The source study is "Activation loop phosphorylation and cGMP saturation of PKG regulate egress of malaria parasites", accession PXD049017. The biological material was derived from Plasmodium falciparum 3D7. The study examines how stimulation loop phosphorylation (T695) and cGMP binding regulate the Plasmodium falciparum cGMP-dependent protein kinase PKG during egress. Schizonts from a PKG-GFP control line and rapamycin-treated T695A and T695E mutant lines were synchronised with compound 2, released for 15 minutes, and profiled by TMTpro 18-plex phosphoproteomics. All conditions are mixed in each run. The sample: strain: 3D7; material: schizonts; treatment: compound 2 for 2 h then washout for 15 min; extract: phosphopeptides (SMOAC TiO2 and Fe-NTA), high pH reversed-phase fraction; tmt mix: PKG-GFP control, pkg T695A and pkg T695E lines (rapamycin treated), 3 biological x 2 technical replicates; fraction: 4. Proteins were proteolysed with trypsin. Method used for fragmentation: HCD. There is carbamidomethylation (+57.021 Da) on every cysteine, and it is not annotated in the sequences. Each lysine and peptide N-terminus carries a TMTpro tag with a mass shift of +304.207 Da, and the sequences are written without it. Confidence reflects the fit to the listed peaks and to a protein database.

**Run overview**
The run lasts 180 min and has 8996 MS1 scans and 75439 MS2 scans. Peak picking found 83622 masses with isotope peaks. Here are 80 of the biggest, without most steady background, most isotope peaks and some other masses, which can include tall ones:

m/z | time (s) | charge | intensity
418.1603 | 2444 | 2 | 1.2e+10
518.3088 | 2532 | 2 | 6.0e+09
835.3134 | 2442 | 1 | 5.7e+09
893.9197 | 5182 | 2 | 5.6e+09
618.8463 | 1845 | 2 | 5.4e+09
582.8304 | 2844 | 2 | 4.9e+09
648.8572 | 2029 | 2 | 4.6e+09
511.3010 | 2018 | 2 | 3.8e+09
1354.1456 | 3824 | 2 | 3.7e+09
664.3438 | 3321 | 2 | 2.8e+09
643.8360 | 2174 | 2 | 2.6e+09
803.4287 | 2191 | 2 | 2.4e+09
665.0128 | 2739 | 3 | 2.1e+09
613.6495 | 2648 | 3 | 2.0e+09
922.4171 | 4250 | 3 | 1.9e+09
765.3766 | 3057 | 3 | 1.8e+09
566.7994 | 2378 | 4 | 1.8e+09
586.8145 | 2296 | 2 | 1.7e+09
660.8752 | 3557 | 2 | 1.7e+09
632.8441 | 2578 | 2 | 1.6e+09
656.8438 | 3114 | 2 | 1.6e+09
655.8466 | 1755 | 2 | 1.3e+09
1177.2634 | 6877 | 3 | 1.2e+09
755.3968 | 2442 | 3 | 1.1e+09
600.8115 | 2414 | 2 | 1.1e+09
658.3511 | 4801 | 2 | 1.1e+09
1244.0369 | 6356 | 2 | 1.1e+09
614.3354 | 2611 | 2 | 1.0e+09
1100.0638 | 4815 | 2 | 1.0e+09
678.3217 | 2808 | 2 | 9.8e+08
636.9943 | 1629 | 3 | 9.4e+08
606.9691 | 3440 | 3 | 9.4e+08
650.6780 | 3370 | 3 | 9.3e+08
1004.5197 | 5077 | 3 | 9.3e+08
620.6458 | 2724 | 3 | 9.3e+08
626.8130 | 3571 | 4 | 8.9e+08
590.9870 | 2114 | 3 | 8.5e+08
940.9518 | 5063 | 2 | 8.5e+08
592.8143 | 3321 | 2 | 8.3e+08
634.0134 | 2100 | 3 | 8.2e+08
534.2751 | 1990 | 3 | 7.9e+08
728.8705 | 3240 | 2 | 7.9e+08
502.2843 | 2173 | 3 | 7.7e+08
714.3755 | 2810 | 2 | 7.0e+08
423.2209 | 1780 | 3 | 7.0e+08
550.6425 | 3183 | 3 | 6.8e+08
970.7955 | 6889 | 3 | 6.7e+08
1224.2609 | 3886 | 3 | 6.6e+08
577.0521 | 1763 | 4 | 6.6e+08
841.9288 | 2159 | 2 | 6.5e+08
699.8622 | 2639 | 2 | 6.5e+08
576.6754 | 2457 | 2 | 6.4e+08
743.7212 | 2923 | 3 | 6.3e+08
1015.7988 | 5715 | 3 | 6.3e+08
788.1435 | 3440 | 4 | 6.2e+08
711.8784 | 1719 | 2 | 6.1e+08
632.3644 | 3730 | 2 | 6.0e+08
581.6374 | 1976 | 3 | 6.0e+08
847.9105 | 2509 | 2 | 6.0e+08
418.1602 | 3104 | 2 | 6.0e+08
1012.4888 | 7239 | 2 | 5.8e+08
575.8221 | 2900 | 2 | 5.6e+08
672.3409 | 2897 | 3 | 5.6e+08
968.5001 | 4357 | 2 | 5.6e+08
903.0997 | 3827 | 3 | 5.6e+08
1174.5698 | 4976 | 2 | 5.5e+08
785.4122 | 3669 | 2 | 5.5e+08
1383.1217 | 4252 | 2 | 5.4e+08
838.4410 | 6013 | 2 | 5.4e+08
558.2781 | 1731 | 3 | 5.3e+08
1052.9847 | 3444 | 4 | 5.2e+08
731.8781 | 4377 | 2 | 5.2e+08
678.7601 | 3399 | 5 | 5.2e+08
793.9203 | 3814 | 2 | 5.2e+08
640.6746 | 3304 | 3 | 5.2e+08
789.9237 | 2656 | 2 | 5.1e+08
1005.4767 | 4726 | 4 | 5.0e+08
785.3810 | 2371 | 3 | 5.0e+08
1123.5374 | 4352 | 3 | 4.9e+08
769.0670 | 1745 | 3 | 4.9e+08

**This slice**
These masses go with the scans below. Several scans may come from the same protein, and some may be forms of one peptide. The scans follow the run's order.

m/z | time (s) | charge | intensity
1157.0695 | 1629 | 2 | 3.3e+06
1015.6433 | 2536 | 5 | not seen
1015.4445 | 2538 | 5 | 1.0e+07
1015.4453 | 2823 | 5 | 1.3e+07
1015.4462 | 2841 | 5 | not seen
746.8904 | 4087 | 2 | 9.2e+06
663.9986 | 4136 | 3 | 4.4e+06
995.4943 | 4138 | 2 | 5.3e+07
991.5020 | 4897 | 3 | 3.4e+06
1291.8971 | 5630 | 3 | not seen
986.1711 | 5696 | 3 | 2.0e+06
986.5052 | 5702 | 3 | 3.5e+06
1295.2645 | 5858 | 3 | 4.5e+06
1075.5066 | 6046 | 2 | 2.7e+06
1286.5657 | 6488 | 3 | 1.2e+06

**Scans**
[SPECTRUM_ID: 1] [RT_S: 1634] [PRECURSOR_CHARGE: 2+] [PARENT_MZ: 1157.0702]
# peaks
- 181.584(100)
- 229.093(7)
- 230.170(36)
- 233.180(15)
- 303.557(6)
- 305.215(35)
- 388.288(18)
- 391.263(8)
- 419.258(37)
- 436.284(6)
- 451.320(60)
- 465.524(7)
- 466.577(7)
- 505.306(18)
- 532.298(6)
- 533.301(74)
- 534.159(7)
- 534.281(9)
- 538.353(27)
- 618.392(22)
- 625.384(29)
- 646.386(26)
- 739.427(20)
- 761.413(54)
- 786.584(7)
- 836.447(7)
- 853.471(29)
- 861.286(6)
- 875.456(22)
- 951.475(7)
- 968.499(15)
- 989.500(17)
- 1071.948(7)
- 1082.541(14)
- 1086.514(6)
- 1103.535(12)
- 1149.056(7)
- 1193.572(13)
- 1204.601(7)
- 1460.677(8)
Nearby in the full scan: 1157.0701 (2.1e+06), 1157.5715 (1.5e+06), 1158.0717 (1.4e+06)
Match: NNIDNNNQNDNNSSK (prob. 99%)
Peak annotations: 229.093 is internal NN; 305.215 is tag ion; 391.263 is a1; 419.258 is b1; 451.320 is y1; 505.306 is a2; 533.301 is b2; 538.353 is y2; 618.392 is a3; 625.384 is y3; 646.386 is b3; 739.427 is y4; 761.413 is b4; 836.447 is y5-NH3; 853.471 is y5; 875.456 is b5; 951.475 is y6-NH3; 968.499 is y6; 989.500 is b6; 1082.541 is y7; 1086.514 is b7-NH3; 1103.535 is b7; 1193.572 is y8-NH3; 1460.677 is b10

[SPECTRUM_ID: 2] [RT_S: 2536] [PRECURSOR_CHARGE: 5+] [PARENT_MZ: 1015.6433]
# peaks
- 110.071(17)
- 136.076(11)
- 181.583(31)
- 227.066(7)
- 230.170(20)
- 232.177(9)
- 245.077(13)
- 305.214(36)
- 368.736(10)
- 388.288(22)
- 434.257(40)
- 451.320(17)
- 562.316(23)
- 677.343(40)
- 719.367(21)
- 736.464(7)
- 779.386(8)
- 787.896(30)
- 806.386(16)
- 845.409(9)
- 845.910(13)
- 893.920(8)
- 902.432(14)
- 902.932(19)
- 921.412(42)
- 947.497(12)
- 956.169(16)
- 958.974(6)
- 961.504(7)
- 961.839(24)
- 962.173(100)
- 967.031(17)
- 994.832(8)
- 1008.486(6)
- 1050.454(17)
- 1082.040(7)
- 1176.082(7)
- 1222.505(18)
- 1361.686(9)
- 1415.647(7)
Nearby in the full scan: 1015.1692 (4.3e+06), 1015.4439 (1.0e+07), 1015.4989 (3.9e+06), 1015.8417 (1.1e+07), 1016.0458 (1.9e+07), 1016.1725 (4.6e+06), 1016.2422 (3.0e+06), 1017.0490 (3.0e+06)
Match: EQDEDEGDNDEEDKNS[Phospho]NNNYNLNDHNNNTEEERK at M+1 (prob. 30%); else EQDEDEGDNDEEDKNS[Phospho]NNNYN[Deamidated]LNDHNNNTEEERK (prob. 10%); else EQDEDEGDNDEEDKNS[Phospho]N[Deamidated]NNYNLNDHNNNTEEERK (prob. 10%); else EQDEDEGDNDEEDKNS[Phospho]NN[Deamidated]NYNLNDHNNNTEEERK (prob. 10%)
Peak annotations, assuming the first: 110.071 is Imm-H; 136.076 is Imm-Y; 227.066 is internal DE-H2O; 245.077 is internal DE; 305.214 is tag ion; 368.736 is y3++; 434.257 is b1; 451.320 is y1; 562.316 is b2; 677.343 is b3; 719.367 is y9++; 736.464 is y3; 779.386 is y10-NH3++; 787.896 is y10++; 806.386 is b4; 845.409 is y11++; 845.910 is y11++ isotope; 893.920 is y12-NH3++; 902.432 is y12++; 902.932 is y12++ isotope; 921.412 is b5; 958.974 is y13++; 1050.454 is b6; 1222.505 is b8

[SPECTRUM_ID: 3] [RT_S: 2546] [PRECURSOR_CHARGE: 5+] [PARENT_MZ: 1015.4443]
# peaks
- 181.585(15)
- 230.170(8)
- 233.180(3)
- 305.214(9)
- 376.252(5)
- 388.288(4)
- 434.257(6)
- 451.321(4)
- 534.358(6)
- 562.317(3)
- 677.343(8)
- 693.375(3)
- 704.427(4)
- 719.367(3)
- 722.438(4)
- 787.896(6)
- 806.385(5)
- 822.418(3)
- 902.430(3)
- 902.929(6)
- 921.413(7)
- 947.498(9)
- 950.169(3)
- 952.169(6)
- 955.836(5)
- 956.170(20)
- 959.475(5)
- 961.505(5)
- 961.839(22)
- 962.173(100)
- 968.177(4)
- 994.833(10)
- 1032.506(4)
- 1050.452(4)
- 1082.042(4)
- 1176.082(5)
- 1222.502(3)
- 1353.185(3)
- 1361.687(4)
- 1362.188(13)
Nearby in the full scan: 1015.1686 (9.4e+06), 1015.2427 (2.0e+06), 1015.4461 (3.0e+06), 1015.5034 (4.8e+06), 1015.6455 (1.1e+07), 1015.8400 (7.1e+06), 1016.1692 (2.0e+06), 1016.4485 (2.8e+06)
Match: EQDEDEGDNDEEDKNS[Phospho]NNNYNLNDHNNNTEEERK (prob. 60%); else EQDEDEGDNDEEDKNSNNNY[Phospho]NLNDHNNNTEEERK (prob. 25%)
Peak annotations, assuming the first: 305.214 is tag ion; 434.257 is b1; 451.321 is y1; 562.317 is b2; 677.343 is b3; 719.367 is y9++; 787.896 is y10++; 806.385 is b4; 902.430 is y12++; 902.929 is y12++ isotope; 921.413 is b5; 1050.452 is b6; 1222.502 is b8

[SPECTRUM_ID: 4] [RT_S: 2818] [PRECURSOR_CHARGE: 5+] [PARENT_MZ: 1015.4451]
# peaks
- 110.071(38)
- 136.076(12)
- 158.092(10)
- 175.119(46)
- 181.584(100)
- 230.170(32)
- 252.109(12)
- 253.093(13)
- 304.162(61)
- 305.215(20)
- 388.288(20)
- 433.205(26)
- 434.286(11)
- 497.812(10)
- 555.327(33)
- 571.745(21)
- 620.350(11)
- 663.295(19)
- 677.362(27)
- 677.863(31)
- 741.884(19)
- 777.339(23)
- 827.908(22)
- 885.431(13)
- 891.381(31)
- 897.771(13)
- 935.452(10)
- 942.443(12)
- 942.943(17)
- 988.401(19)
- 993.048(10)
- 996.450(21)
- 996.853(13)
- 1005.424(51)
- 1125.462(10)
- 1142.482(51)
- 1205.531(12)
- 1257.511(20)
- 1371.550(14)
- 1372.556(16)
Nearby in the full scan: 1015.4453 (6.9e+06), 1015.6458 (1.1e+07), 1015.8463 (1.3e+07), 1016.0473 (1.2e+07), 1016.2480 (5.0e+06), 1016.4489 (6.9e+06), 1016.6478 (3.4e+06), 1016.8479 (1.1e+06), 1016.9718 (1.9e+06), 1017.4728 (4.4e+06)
Match: KEQDEDEGDNDEEDKNS[Phospho]NNNYNLNDHNNNTEEER (prob. 80%); else KEQDEDEGDNDEEDKNSNNNY[Phospho]NLNDHNNNTEEER (prob. 10%)
Peak annotations, assuming the first: 110.071 is Imm-H; 136.076 is Imm-Y; 158.092 is y1-NH3; 175.119 is y1; 252.109 is internal HN; 253.093 is internal DH; 304.162 is y2; 305.215 is tag ion; 433.205 is y3; 497.812 is b3++; 555.327 is b4++; 571.745 is y9++; 663.295 is y5; 677.362 is b6++; 677.863 is b6++ isotope; 741.884 is b7++; 777.339 is y6; 827.908 is b9++; 891.381 is y7; 942.443 is b11++; 942.943 is b11++ isotope; 988.401 is y8-NH3; 1005.424 is y8; 1125.462 is y9-NH3; 1142.482 is y9; 1257.511 is y10; 1371.550 is y11; 1372.556 is y11 isotope

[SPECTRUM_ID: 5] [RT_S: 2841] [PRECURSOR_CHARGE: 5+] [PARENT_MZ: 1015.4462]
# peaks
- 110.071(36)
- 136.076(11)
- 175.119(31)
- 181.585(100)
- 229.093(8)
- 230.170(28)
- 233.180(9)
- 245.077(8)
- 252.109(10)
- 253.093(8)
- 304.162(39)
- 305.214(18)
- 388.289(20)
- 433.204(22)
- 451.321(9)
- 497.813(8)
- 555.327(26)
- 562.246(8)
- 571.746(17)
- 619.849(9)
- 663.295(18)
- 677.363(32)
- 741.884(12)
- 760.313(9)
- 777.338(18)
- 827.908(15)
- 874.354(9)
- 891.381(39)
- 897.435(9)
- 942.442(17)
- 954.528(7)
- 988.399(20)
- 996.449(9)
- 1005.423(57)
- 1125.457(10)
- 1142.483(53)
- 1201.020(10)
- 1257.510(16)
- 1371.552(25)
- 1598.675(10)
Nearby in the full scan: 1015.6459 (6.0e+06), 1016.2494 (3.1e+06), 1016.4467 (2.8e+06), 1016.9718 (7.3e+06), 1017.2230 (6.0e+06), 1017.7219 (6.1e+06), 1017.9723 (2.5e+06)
Match: KEQDEDEGDNDEEDKNS[Phospho]NNNYNLNDHNNNTEEER (prob. 95%); else KEQDEDEGDNDEEDKNSNNNY[Phospho]NLNDHNNNTEEER (prob. 5%)
Peak annotations, assuming the first: 110.071 is Imm-H; 136.076 is Imm-Y; 175.119 is y1; 229.093 is internal NN; 245.077 is internal DE; 252.109 is internal HN; 253.093 is internal DH; 304.162 is y2; 305.214 is tag ion; 433.204 is y3; 497.813 is b3++; 555.327 is b4++; 562.246 is y4; 571.746 is y9++; 619.849 is b5++; 663.295 is y5; 677.363 is b6++; 741.884 is b7++; 760.313 is y6-NH3; 777.338 is y6; 827.908 is b9++; 874.354 is y7-NH3; 891.381 is y7; 942.442 is b11++; 988.399 is y8-NH3; 1005.423 is y8; 1125.457 is y9-NH3; 1142.483 is y9; 1257.510 is y10; 1371.552 is y11; 1598.675 is y13

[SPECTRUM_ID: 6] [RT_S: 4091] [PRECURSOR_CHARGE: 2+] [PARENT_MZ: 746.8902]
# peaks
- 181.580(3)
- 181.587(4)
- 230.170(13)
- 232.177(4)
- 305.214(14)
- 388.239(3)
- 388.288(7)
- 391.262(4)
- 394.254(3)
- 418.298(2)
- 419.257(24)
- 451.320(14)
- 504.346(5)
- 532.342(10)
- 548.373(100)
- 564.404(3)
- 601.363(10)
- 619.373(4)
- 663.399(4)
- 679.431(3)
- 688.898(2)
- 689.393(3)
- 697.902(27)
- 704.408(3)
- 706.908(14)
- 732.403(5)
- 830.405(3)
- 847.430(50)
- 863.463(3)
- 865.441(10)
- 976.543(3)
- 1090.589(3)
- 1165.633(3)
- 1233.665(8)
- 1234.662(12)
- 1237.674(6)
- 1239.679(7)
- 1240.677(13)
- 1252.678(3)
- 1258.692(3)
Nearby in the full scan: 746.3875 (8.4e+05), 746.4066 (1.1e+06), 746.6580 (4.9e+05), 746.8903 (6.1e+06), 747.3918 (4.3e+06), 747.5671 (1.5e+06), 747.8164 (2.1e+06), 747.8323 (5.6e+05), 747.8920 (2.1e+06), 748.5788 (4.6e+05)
Match: NIS[Phospho]MDPK (prob. 99%)
Peak annotations: 305.214 is tag ion; 391.262 is a1; 419.257 is b1; 451.320 is y1; 504.346 is a2; 532.342 is b2; 548.373 is y2; 601.363 is b3-H3PO4; 663.399 is y3; 697.902 is prec-H3PO4++; 732.403 is b4-H3PO4; 847.430 is b5-H3PO4; 863.463 is y5-H3PO4; 976.543 is y6-H3PO4

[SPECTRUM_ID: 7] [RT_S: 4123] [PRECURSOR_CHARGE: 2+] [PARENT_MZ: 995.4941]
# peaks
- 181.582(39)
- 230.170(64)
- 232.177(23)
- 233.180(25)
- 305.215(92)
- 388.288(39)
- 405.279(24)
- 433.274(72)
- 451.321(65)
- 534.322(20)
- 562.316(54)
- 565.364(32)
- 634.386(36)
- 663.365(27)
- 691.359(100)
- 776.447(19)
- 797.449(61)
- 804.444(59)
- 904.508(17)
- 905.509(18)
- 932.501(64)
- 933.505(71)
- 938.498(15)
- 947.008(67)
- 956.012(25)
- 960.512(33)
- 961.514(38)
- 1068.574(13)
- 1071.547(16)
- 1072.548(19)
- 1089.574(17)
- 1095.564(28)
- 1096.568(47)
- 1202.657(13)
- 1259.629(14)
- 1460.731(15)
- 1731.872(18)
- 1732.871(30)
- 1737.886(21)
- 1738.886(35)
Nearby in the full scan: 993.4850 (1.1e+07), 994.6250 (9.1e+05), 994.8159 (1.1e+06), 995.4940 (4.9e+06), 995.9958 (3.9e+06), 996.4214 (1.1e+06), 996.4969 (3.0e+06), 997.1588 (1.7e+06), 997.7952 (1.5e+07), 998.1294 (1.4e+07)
Match: QEELQYYS[Phospho]NK (prob. 99%)
Peak annotations: 305.215 is tag ion; 405.279 is a1; 433.274 is b1; 451.321 is y1; 534.322 is a2; 562.316 is b2; 565.364 is y2; 634.386 is y3-H3PO4; 663.365 is a3; 691.359 is b3; 776.447 is a4; 797.449 is y4-H3PO4; 804.444 is b4; 904.508 is a5; 905.509 is a5 isotope; 932.501 is b5; 933.505 is b5 isotope; 960.512 is y5-H3PO4; 961.514 is y5-H3PO4 isotope; 1095.564 is b6

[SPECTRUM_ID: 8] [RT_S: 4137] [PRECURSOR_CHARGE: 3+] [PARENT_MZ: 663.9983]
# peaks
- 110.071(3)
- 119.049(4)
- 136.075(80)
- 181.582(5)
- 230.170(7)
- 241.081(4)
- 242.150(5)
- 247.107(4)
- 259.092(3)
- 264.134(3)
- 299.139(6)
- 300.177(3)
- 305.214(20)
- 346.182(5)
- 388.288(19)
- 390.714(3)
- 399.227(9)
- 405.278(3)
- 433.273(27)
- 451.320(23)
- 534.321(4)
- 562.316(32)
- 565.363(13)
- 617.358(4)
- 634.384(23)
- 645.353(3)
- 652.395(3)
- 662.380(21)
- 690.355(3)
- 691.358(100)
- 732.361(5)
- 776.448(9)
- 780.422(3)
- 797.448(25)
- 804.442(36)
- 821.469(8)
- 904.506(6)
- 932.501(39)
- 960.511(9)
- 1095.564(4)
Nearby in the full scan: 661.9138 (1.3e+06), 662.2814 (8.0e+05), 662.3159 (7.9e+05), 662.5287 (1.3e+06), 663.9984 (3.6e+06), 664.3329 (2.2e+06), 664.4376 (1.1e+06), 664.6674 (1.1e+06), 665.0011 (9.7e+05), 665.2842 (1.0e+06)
The same neutral mass as scan 7, in a different charge state and at about the same time. Shared peaks include that scan's b1, b2, b3, b4, b5, b6, y1 and y2.
Match: QEELQYYS[Phospho]NK (prob. 99%)
Peak annotations: 136.075 is Imm-Y; 241.081 is internal EE-H2O; 242.150 is internal LQ; 259.092 is internal EE; 305.214 is tag ion; 399.227 is y4-H3PO4++; 405.278 is a1; 433.273 is b1; 451.320 is y1; 534.321 is a2; 562.316 is b2; 565.363 is y2; 634.384 is y3-H3PO4; 691.358 is b3; 732.361 is y3; 776.448 is a4; 797.448 is y4-H3PO4; 804.442 is b4; 904.506 is a5; 932.501 is b5; 960.511 is y5-H3PO4; 1095.564 is b6

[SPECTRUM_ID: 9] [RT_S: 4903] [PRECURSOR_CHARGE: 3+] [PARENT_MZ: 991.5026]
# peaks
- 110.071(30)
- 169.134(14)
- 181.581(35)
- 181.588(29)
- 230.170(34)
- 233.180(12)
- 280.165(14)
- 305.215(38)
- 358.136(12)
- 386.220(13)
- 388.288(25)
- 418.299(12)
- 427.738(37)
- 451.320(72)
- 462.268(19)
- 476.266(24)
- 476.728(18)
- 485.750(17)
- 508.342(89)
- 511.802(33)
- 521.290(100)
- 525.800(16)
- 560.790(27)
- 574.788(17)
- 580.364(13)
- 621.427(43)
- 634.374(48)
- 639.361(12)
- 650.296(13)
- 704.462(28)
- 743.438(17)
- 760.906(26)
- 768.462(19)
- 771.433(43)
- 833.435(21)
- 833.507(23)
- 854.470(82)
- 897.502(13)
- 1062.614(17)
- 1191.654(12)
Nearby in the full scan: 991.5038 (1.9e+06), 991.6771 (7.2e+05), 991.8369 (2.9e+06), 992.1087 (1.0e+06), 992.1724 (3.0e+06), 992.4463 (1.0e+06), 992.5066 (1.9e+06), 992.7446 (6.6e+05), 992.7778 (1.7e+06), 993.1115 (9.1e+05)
Match: TDIHT[Phospho]PVLNNEVETQEM[Oxidation]LGK (prob. 99%)
Peak annotations: 110.071 is Imm-H; 305.215 is tag ion; 358.136 is internal NNE; 386.220 is b4++; 427.738 is b5-H3PO4++; 451.320 is y1; 476.266 is b6-H3PO4++; 476.728 is b5++; 508.342 is y2; 521.290 is b2; 525.800 is b7-H3PO4++; 574.788 is b7++; 621.427 is y3; 634.374 is b3; 639.361 is b9-H3PO4++; 704.462 is y4-CH4SO; 743.438 is a4; 760.906 is b11-H3PO4++; 768.462 is y4; 771.433 is b4; 833.507 is y5-CH4SO; 854.470 is b5-H3PO4; 897.502 is y5; 1062.614 is y7-CH4SO; 1191.654 is y8-CH4SO

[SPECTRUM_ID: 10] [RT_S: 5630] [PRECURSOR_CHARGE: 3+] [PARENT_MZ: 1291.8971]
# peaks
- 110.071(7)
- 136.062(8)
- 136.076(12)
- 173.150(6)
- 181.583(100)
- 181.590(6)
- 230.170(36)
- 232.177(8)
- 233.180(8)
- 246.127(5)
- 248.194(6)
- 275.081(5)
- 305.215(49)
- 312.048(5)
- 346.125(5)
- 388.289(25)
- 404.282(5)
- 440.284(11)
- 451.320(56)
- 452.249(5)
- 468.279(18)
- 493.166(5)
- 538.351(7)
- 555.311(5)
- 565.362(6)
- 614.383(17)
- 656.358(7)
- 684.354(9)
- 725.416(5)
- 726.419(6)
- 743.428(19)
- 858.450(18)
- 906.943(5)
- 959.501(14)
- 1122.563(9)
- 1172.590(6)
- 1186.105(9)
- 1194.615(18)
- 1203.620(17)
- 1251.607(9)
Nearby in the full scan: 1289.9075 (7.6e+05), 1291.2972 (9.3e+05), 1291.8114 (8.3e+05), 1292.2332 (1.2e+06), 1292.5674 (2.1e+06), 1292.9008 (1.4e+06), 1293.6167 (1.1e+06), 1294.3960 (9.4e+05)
Match: YSEM[Oxidation]NRS[Phospho]TTEIFDNM[Oxidation]NCIEYTDEYK (prob. 40%); else YSEM[Oxidation]NRSTT[Phospho]EIFDNM[Oxidation]NCIEYTDEYK (prob. 30%); else YSEM[Oxidation]NRST[Phospho]TEIFDNM[Oxidation]NCIEYTDEYK (prob. 20%)
Peak annotations, assuming the first: 136.076 is Imm-Y; 305.215 is tag ion; 346.125 is internal TDE; 440.284 is a1; 451.320 is y1; 468.279 is b1; 555.311 is b2; 614.383 is y2; 656.358 is a3; 684.354 is b3; 725.416 is y3-H2O; 743.428 is y3; 858.450 is y4; 959.501 is y5; 1122.563 is y6; 1251.607 is y7

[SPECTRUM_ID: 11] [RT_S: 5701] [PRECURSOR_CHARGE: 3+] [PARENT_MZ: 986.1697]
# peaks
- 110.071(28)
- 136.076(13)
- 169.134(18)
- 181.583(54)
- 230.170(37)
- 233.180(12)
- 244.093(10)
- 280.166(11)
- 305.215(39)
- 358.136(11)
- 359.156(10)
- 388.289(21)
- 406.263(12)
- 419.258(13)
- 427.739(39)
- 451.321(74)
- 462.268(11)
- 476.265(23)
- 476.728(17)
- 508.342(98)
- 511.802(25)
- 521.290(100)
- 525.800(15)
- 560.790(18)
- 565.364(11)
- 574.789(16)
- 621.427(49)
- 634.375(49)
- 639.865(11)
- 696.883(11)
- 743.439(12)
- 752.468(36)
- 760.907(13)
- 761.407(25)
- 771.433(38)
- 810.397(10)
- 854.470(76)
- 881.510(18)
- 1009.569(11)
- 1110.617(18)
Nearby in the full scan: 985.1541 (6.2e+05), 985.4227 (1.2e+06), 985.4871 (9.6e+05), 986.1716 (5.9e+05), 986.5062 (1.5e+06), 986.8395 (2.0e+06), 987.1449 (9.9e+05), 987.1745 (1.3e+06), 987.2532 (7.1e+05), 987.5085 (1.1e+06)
Compared with scan 9, the neutral mass is about 16.00 Da lighter. Recurring here: that scan's b2, b3, b4, b5++, b7++, y1, y2 and y3. Shifted by that mass: scan 9's y4 to 752.468, y5 to 881.510.
Match: TDIHT[Phospho]PVLNNEVETQEMLGK (prob. 99%)
Peak annotations: 110.071 is Imm-H; 244.093 is internal NE; 305.215 is tag ion; 358.136 is internal NNE; 359.156 is internal ETQ; 406.263 is b1; 427.739 is b5-H3PO4++; 451.321 is y1; 476.265 is b6-H3PO4++; 476.728 is b5++; 508.342 is y2; 521.290 is b2; 525.800 is b7-H3PO4++; 574.789 is b7++; 621.427 is y3; 634.375 is b3; 743.439 is a4; 752.468 is y4; 760.907 is b11-H3PO4++; 771.433 is b4; 854.470 is b5-H3PO4; 881.510 is y5; 1009.569 is y6; 1110.617 is y7

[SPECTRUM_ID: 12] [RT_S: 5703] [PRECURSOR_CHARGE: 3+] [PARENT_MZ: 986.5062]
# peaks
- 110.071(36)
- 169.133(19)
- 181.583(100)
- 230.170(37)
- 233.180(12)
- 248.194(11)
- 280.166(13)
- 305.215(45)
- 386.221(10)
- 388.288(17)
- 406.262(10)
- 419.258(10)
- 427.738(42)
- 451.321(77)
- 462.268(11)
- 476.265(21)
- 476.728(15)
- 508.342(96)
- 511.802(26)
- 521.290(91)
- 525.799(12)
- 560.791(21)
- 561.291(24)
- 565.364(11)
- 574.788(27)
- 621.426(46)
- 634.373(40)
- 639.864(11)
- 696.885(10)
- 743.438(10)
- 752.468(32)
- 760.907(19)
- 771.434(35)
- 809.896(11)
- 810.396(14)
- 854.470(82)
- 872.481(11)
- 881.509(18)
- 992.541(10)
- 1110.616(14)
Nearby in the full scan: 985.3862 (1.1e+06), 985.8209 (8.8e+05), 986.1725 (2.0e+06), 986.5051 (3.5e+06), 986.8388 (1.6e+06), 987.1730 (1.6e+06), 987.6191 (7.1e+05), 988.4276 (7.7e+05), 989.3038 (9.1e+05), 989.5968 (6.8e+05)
Match: TDIHT[Phospho]PVLNNEVETQEMLGK at M+1 (prob. 99%)
Peak annotations: 110.071 is Imm-H; 305.215 is tag ion; 386.221 is b4++; 406.262 is b1; 427.738 is b5-H3PO4++; 451.321 is y1; 476.265 is b6-H3PO4++; 476.728 is b5++; 508.342 is y2; 521.290 is b2; 525.799 is b7-H3PO4++; 574.788 is b7++; 621.426 is y3; 634.373 is b3; 743.438 is a4; 752.468 is y4; 760.907 is b11-H3PO4++; 771.434 is b4; 809.896 is b11++; 810.396 is b11++ isotope; 854.470 is b5-H3PO4; 881.509 is y5; 992.541 is y6-NH3; 1110.616 is y7

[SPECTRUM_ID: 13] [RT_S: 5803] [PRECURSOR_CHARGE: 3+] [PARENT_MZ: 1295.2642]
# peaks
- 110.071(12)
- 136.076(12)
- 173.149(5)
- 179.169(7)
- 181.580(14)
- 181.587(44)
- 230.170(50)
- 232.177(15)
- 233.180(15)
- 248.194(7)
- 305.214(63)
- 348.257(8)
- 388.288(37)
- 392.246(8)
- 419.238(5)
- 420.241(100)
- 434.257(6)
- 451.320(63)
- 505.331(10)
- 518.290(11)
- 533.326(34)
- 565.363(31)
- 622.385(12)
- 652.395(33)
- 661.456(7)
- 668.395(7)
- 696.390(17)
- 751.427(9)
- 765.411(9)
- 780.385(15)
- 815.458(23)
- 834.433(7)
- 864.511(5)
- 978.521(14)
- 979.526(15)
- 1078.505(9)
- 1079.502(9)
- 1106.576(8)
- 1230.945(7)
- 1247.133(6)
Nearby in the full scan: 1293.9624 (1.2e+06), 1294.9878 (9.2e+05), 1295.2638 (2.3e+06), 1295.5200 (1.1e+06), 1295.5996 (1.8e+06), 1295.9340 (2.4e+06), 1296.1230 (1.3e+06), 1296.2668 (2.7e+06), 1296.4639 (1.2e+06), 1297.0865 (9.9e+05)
Match: DIYS[Phospho]S[Phospho]EDEQNNSKQEELQYYSNK (prob. 45%); else DIYS[Phospho]SEDEQNNS[Phospho]KQEELQYYSNK (prob. 25%); else DIYSS[Phospho]EDEQNNS[Phospho]KQEELQYYSNK (prob. 15%)
Peak annotations, assuming the first: 136.076 is Imm-Y; 305.214 is tag ion; 392.246 is a1; 420.241 is b1; 451.320 is y1; 505.331 is a2; 533.326 is b2; 565.363 is y2; 652.395 is y3; 668.395 is a3; 696.390 is b3; 765.411 is b4-H3PO4; 815.458 is y4; 978.521 is y5; 979.526 is y5 isotope; 1106.576 is y6

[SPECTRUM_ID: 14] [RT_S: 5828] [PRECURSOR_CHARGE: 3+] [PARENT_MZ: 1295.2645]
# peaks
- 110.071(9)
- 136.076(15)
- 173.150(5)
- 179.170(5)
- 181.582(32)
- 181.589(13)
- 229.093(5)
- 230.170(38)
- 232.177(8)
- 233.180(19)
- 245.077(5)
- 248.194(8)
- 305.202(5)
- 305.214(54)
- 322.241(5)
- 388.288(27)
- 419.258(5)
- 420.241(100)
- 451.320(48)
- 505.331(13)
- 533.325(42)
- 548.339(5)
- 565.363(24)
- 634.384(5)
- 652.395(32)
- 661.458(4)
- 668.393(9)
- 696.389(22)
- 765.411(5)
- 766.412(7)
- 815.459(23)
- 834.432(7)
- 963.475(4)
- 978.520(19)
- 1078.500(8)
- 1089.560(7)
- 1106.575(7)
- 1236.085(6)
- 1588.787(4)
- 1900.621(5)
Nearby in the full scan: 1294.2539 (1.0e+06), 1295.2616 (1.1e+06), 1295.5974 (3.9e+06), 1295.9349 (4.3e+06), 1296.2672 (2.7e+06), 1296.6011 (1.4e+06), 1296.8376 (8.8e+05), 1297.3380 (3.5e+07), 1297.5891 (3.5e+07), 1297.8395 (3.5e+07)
Match: DIYS[Phospho]S[Phospho]EDEQNNSKQEELQYYSNK (prob. 45%); else DIYS[Phospho]SEDEQNNS[Phospho]KQEELQYYSNK (prob. 25%); else DIYSS[Phospho]EDEQNNS[Phospho]KQEELQYYSNK (prob. 15%)
Peak annotations, assuming the first: 136.076 is Imm-Y; 229.093 is internal NN; 245.077 is internal ED; 305.214 is tag ion; 420.241 is b1; 451.320 is y1; 505.331 is a2; 533.325 is b2; 548.339 is y2-NH3; 565.363 is y2; 634.384 is y3-H2O; 652.395 is y3; 668.393 is a3; 696.389 is b3; 765.411 is b4-H3PO4; 815.459 is y4; 978.520 is y5; 1089.560 is y6-NH3; 1106.575 is y6; 1588.787 is y10-NH3

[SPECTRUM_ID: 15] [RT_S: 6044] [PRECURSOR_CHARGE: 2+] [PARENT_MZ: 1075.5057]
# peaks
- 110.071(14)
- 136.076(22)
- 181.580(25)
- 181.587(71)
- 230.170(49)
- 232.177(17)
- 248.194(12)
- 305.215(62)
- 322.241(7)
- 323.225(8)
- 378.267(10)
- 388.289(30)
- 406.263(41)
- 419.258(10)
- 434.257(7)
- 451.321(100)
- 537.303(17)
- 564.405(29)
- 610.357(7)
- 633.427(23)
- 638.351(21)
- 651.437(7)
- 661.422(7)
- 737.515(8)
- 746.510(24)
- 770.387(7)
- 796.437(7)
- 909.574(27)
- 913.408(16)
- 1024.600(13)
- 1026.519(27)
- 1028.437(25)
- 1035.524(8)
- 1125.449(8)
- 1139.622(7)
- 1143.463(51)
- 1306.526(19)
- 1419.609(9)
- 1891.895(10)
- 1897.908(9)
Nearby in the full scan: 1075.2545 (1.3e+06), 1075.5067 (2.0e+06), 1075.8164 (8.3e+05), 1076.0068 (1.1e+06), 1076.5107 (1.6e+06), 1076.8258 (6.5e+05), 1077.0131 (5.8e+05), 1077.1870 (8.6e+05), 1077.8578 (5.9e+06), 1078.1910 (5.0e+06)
Match: TMTCDDDYLS[Phospho]LK (prob. 99%)
Peak annotations: 136.076 is Imm-Y; 305.215 is tag ion; 378.267 is a1; 406.263 is b1; 451.321 is y1; 537.303 is b2; 564.405 is y2; 610.357 is a3; 633.427 is y3-H3PO4; 638.351 is b3; 746.510 is y4-H3PO4; 909.574 is y5-H3PO4; 913.408 is b5; 1024.600 is y6-H3PO4; 1026.519 is prec-H3PO4++; 1028.437 is b6; 1125.449 is b7-H2O; 1139.622 is y7-H3PO4; 1143.463 is b7; 1306.526 is b8; 1419.609 is b9

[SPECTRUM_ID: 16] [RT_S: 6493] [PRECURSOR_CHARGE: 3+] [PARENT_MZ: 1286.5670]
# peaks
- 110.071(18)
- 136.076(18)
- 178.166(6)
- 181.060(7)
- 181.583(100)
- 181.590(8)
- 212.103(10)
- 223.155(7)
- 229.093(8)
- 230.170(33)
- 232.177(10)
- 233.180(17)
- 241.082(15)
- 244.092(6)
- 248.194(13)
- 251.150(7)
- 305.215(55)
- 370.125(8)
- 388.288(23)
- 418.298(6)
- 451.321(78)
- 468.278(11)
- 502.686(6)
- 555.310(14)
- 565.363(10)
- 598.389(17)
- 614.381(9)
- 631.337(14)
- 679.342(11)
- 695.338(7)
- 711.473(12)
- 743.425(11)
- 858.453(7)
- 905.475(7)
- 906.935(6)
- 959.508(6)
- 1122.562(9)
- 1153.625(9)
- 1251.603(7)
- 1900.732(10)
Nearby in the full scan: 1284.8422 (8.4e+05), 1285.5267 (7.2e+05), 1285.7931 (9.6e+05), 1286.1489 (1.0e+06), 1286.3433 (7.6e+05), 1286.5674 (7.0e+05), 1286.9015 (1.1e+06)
Match: YSEM[Oxidation]NRS[Phospho]TTEIFDNMNCIEYTDEYK (prob. 30%); else YSEM[Oxidation]NRSTT[Phospho]EIFDNMNCIEYTDEYK (prob. 20%); else YSEMNRS[Phospho]TTEIFDNM[Oxidation]NCIEYTDEYK (prob. 20%); else YSEM[Oxidation]NRST[Phospho]TEIFDNMNCIEYTDEYK (prob. 15%)
Peak annotations, assuming the first: 136.076 is Imm-Y; 305.215 is tag ion; 451.321 is y1; 468.278 is b1; 555.310 is b2; 614.381 is y2; 743.425 is y3; 858.453 is y4; 959.508 is y5; 1122.562 is y6; 1251.603 is y7

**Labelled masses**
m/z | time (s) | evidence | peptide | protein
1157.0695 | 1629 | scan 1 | NNIDNNNQNDNNSSK | AP2 domain transcription factor AP2-G (Q8I5I9)
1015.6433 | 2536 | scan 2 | EQDEDEGDNDEEDKNS[Phospho]NNNYNLNDHNNNTEEERK at M+1 (only a guess) | non-specific serine/threonine protein kinase (C0H4R8), if the peptide is right
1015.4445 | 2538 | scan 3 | EQDEDEGDNDEEDKNS[Phospho]NNNYNLNDHNNNTEEERK (site uncertain) | non-specific serine/threonine protein kinase (C0H4R8)
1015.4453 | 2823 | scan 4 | KEQDEDEGDNDEEDKNS[Phospho]NNNYNLNDHNNNTEEER (site uncertain) | non-specific serine/threonine protein kinase (C0H4R8)
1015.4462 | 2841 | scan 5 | KEQDEDEGDNDEEDKNS[Phospho]NNNYNLNDHNNNTEEER (site uncertain) | non-specific serine/threonine protein kinase (C0H4R8)
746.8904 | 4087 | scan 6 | NIS[Phospho]MDPK | non-specific serine/threonine protein kinase (C0H4R8)
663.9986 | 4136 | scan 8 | QEELQYYS[Phospho]NK | Uncharacterized protein (A0A143ZVW7)
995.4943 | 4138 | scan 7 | QEELQYYS[Phospho]NK | Uncharacterized protein (A0A143ZVW7)
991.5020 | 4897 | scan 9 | TDIHT[Phospho]PVLNNEVETQEM[Oxidation]LGK | Uncharacterized protein (A0A143ZVW7)
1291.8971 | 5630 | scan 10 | YSEM[Oxidation]NRS[Phospho]TTEIFDNM[Oxidation]NCIEYTDEYK (site uncertain) | non-specific serine/threonine protein kinase (C0H4R8)
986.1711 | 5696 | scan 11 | TDIHT[Phospho]PVLNNEVETQEMLGK | Uncharacterized protein (A0A143ZVW7)
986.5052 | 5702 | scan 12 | TDIHT[Phospho]PVLNNEVETQEMLGK at M+1 | Uncharacterized protein (A0A143ZVW7)
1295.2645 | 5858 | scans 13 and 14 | DIYS[Phospho]S[Phospho]EDEQNNSKQEELQYYSNK (site uncertain) | Uncharacterized protein (A0A143ZVW7)
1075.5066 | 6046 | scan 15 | TMTCDDDYLS[Phospho]LK | non-specific serine/threonine protein kinase (C0H4R8)
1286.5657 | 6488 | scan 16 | YSEM[Oxidation]NRS[Phospho]TTEIFDNMNCIEYTDEYK (site uncertain) | non-specific serine/threonine protein kinase (C0H4R8)

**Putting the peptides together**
- Scans 3, 4, 5, 6, 10, 15 and 16: 5 peptides of non-specific serine/threonine protein kinase (PF3D7_0805700, C0H4R8). These scans cover residues 15-26, 267-291, 319-325 and 372-406 of its 1457 residues. Scan 2 may belong here too.
- Scans 7, 8, 9, 11, 12, 13 and 14: 3 peptides of Uncharacterized protein (PF3D7_0704300, A0A143ZVW7). These scans cover residues 1677-1699 and 1762-1781 of its 1852 residues.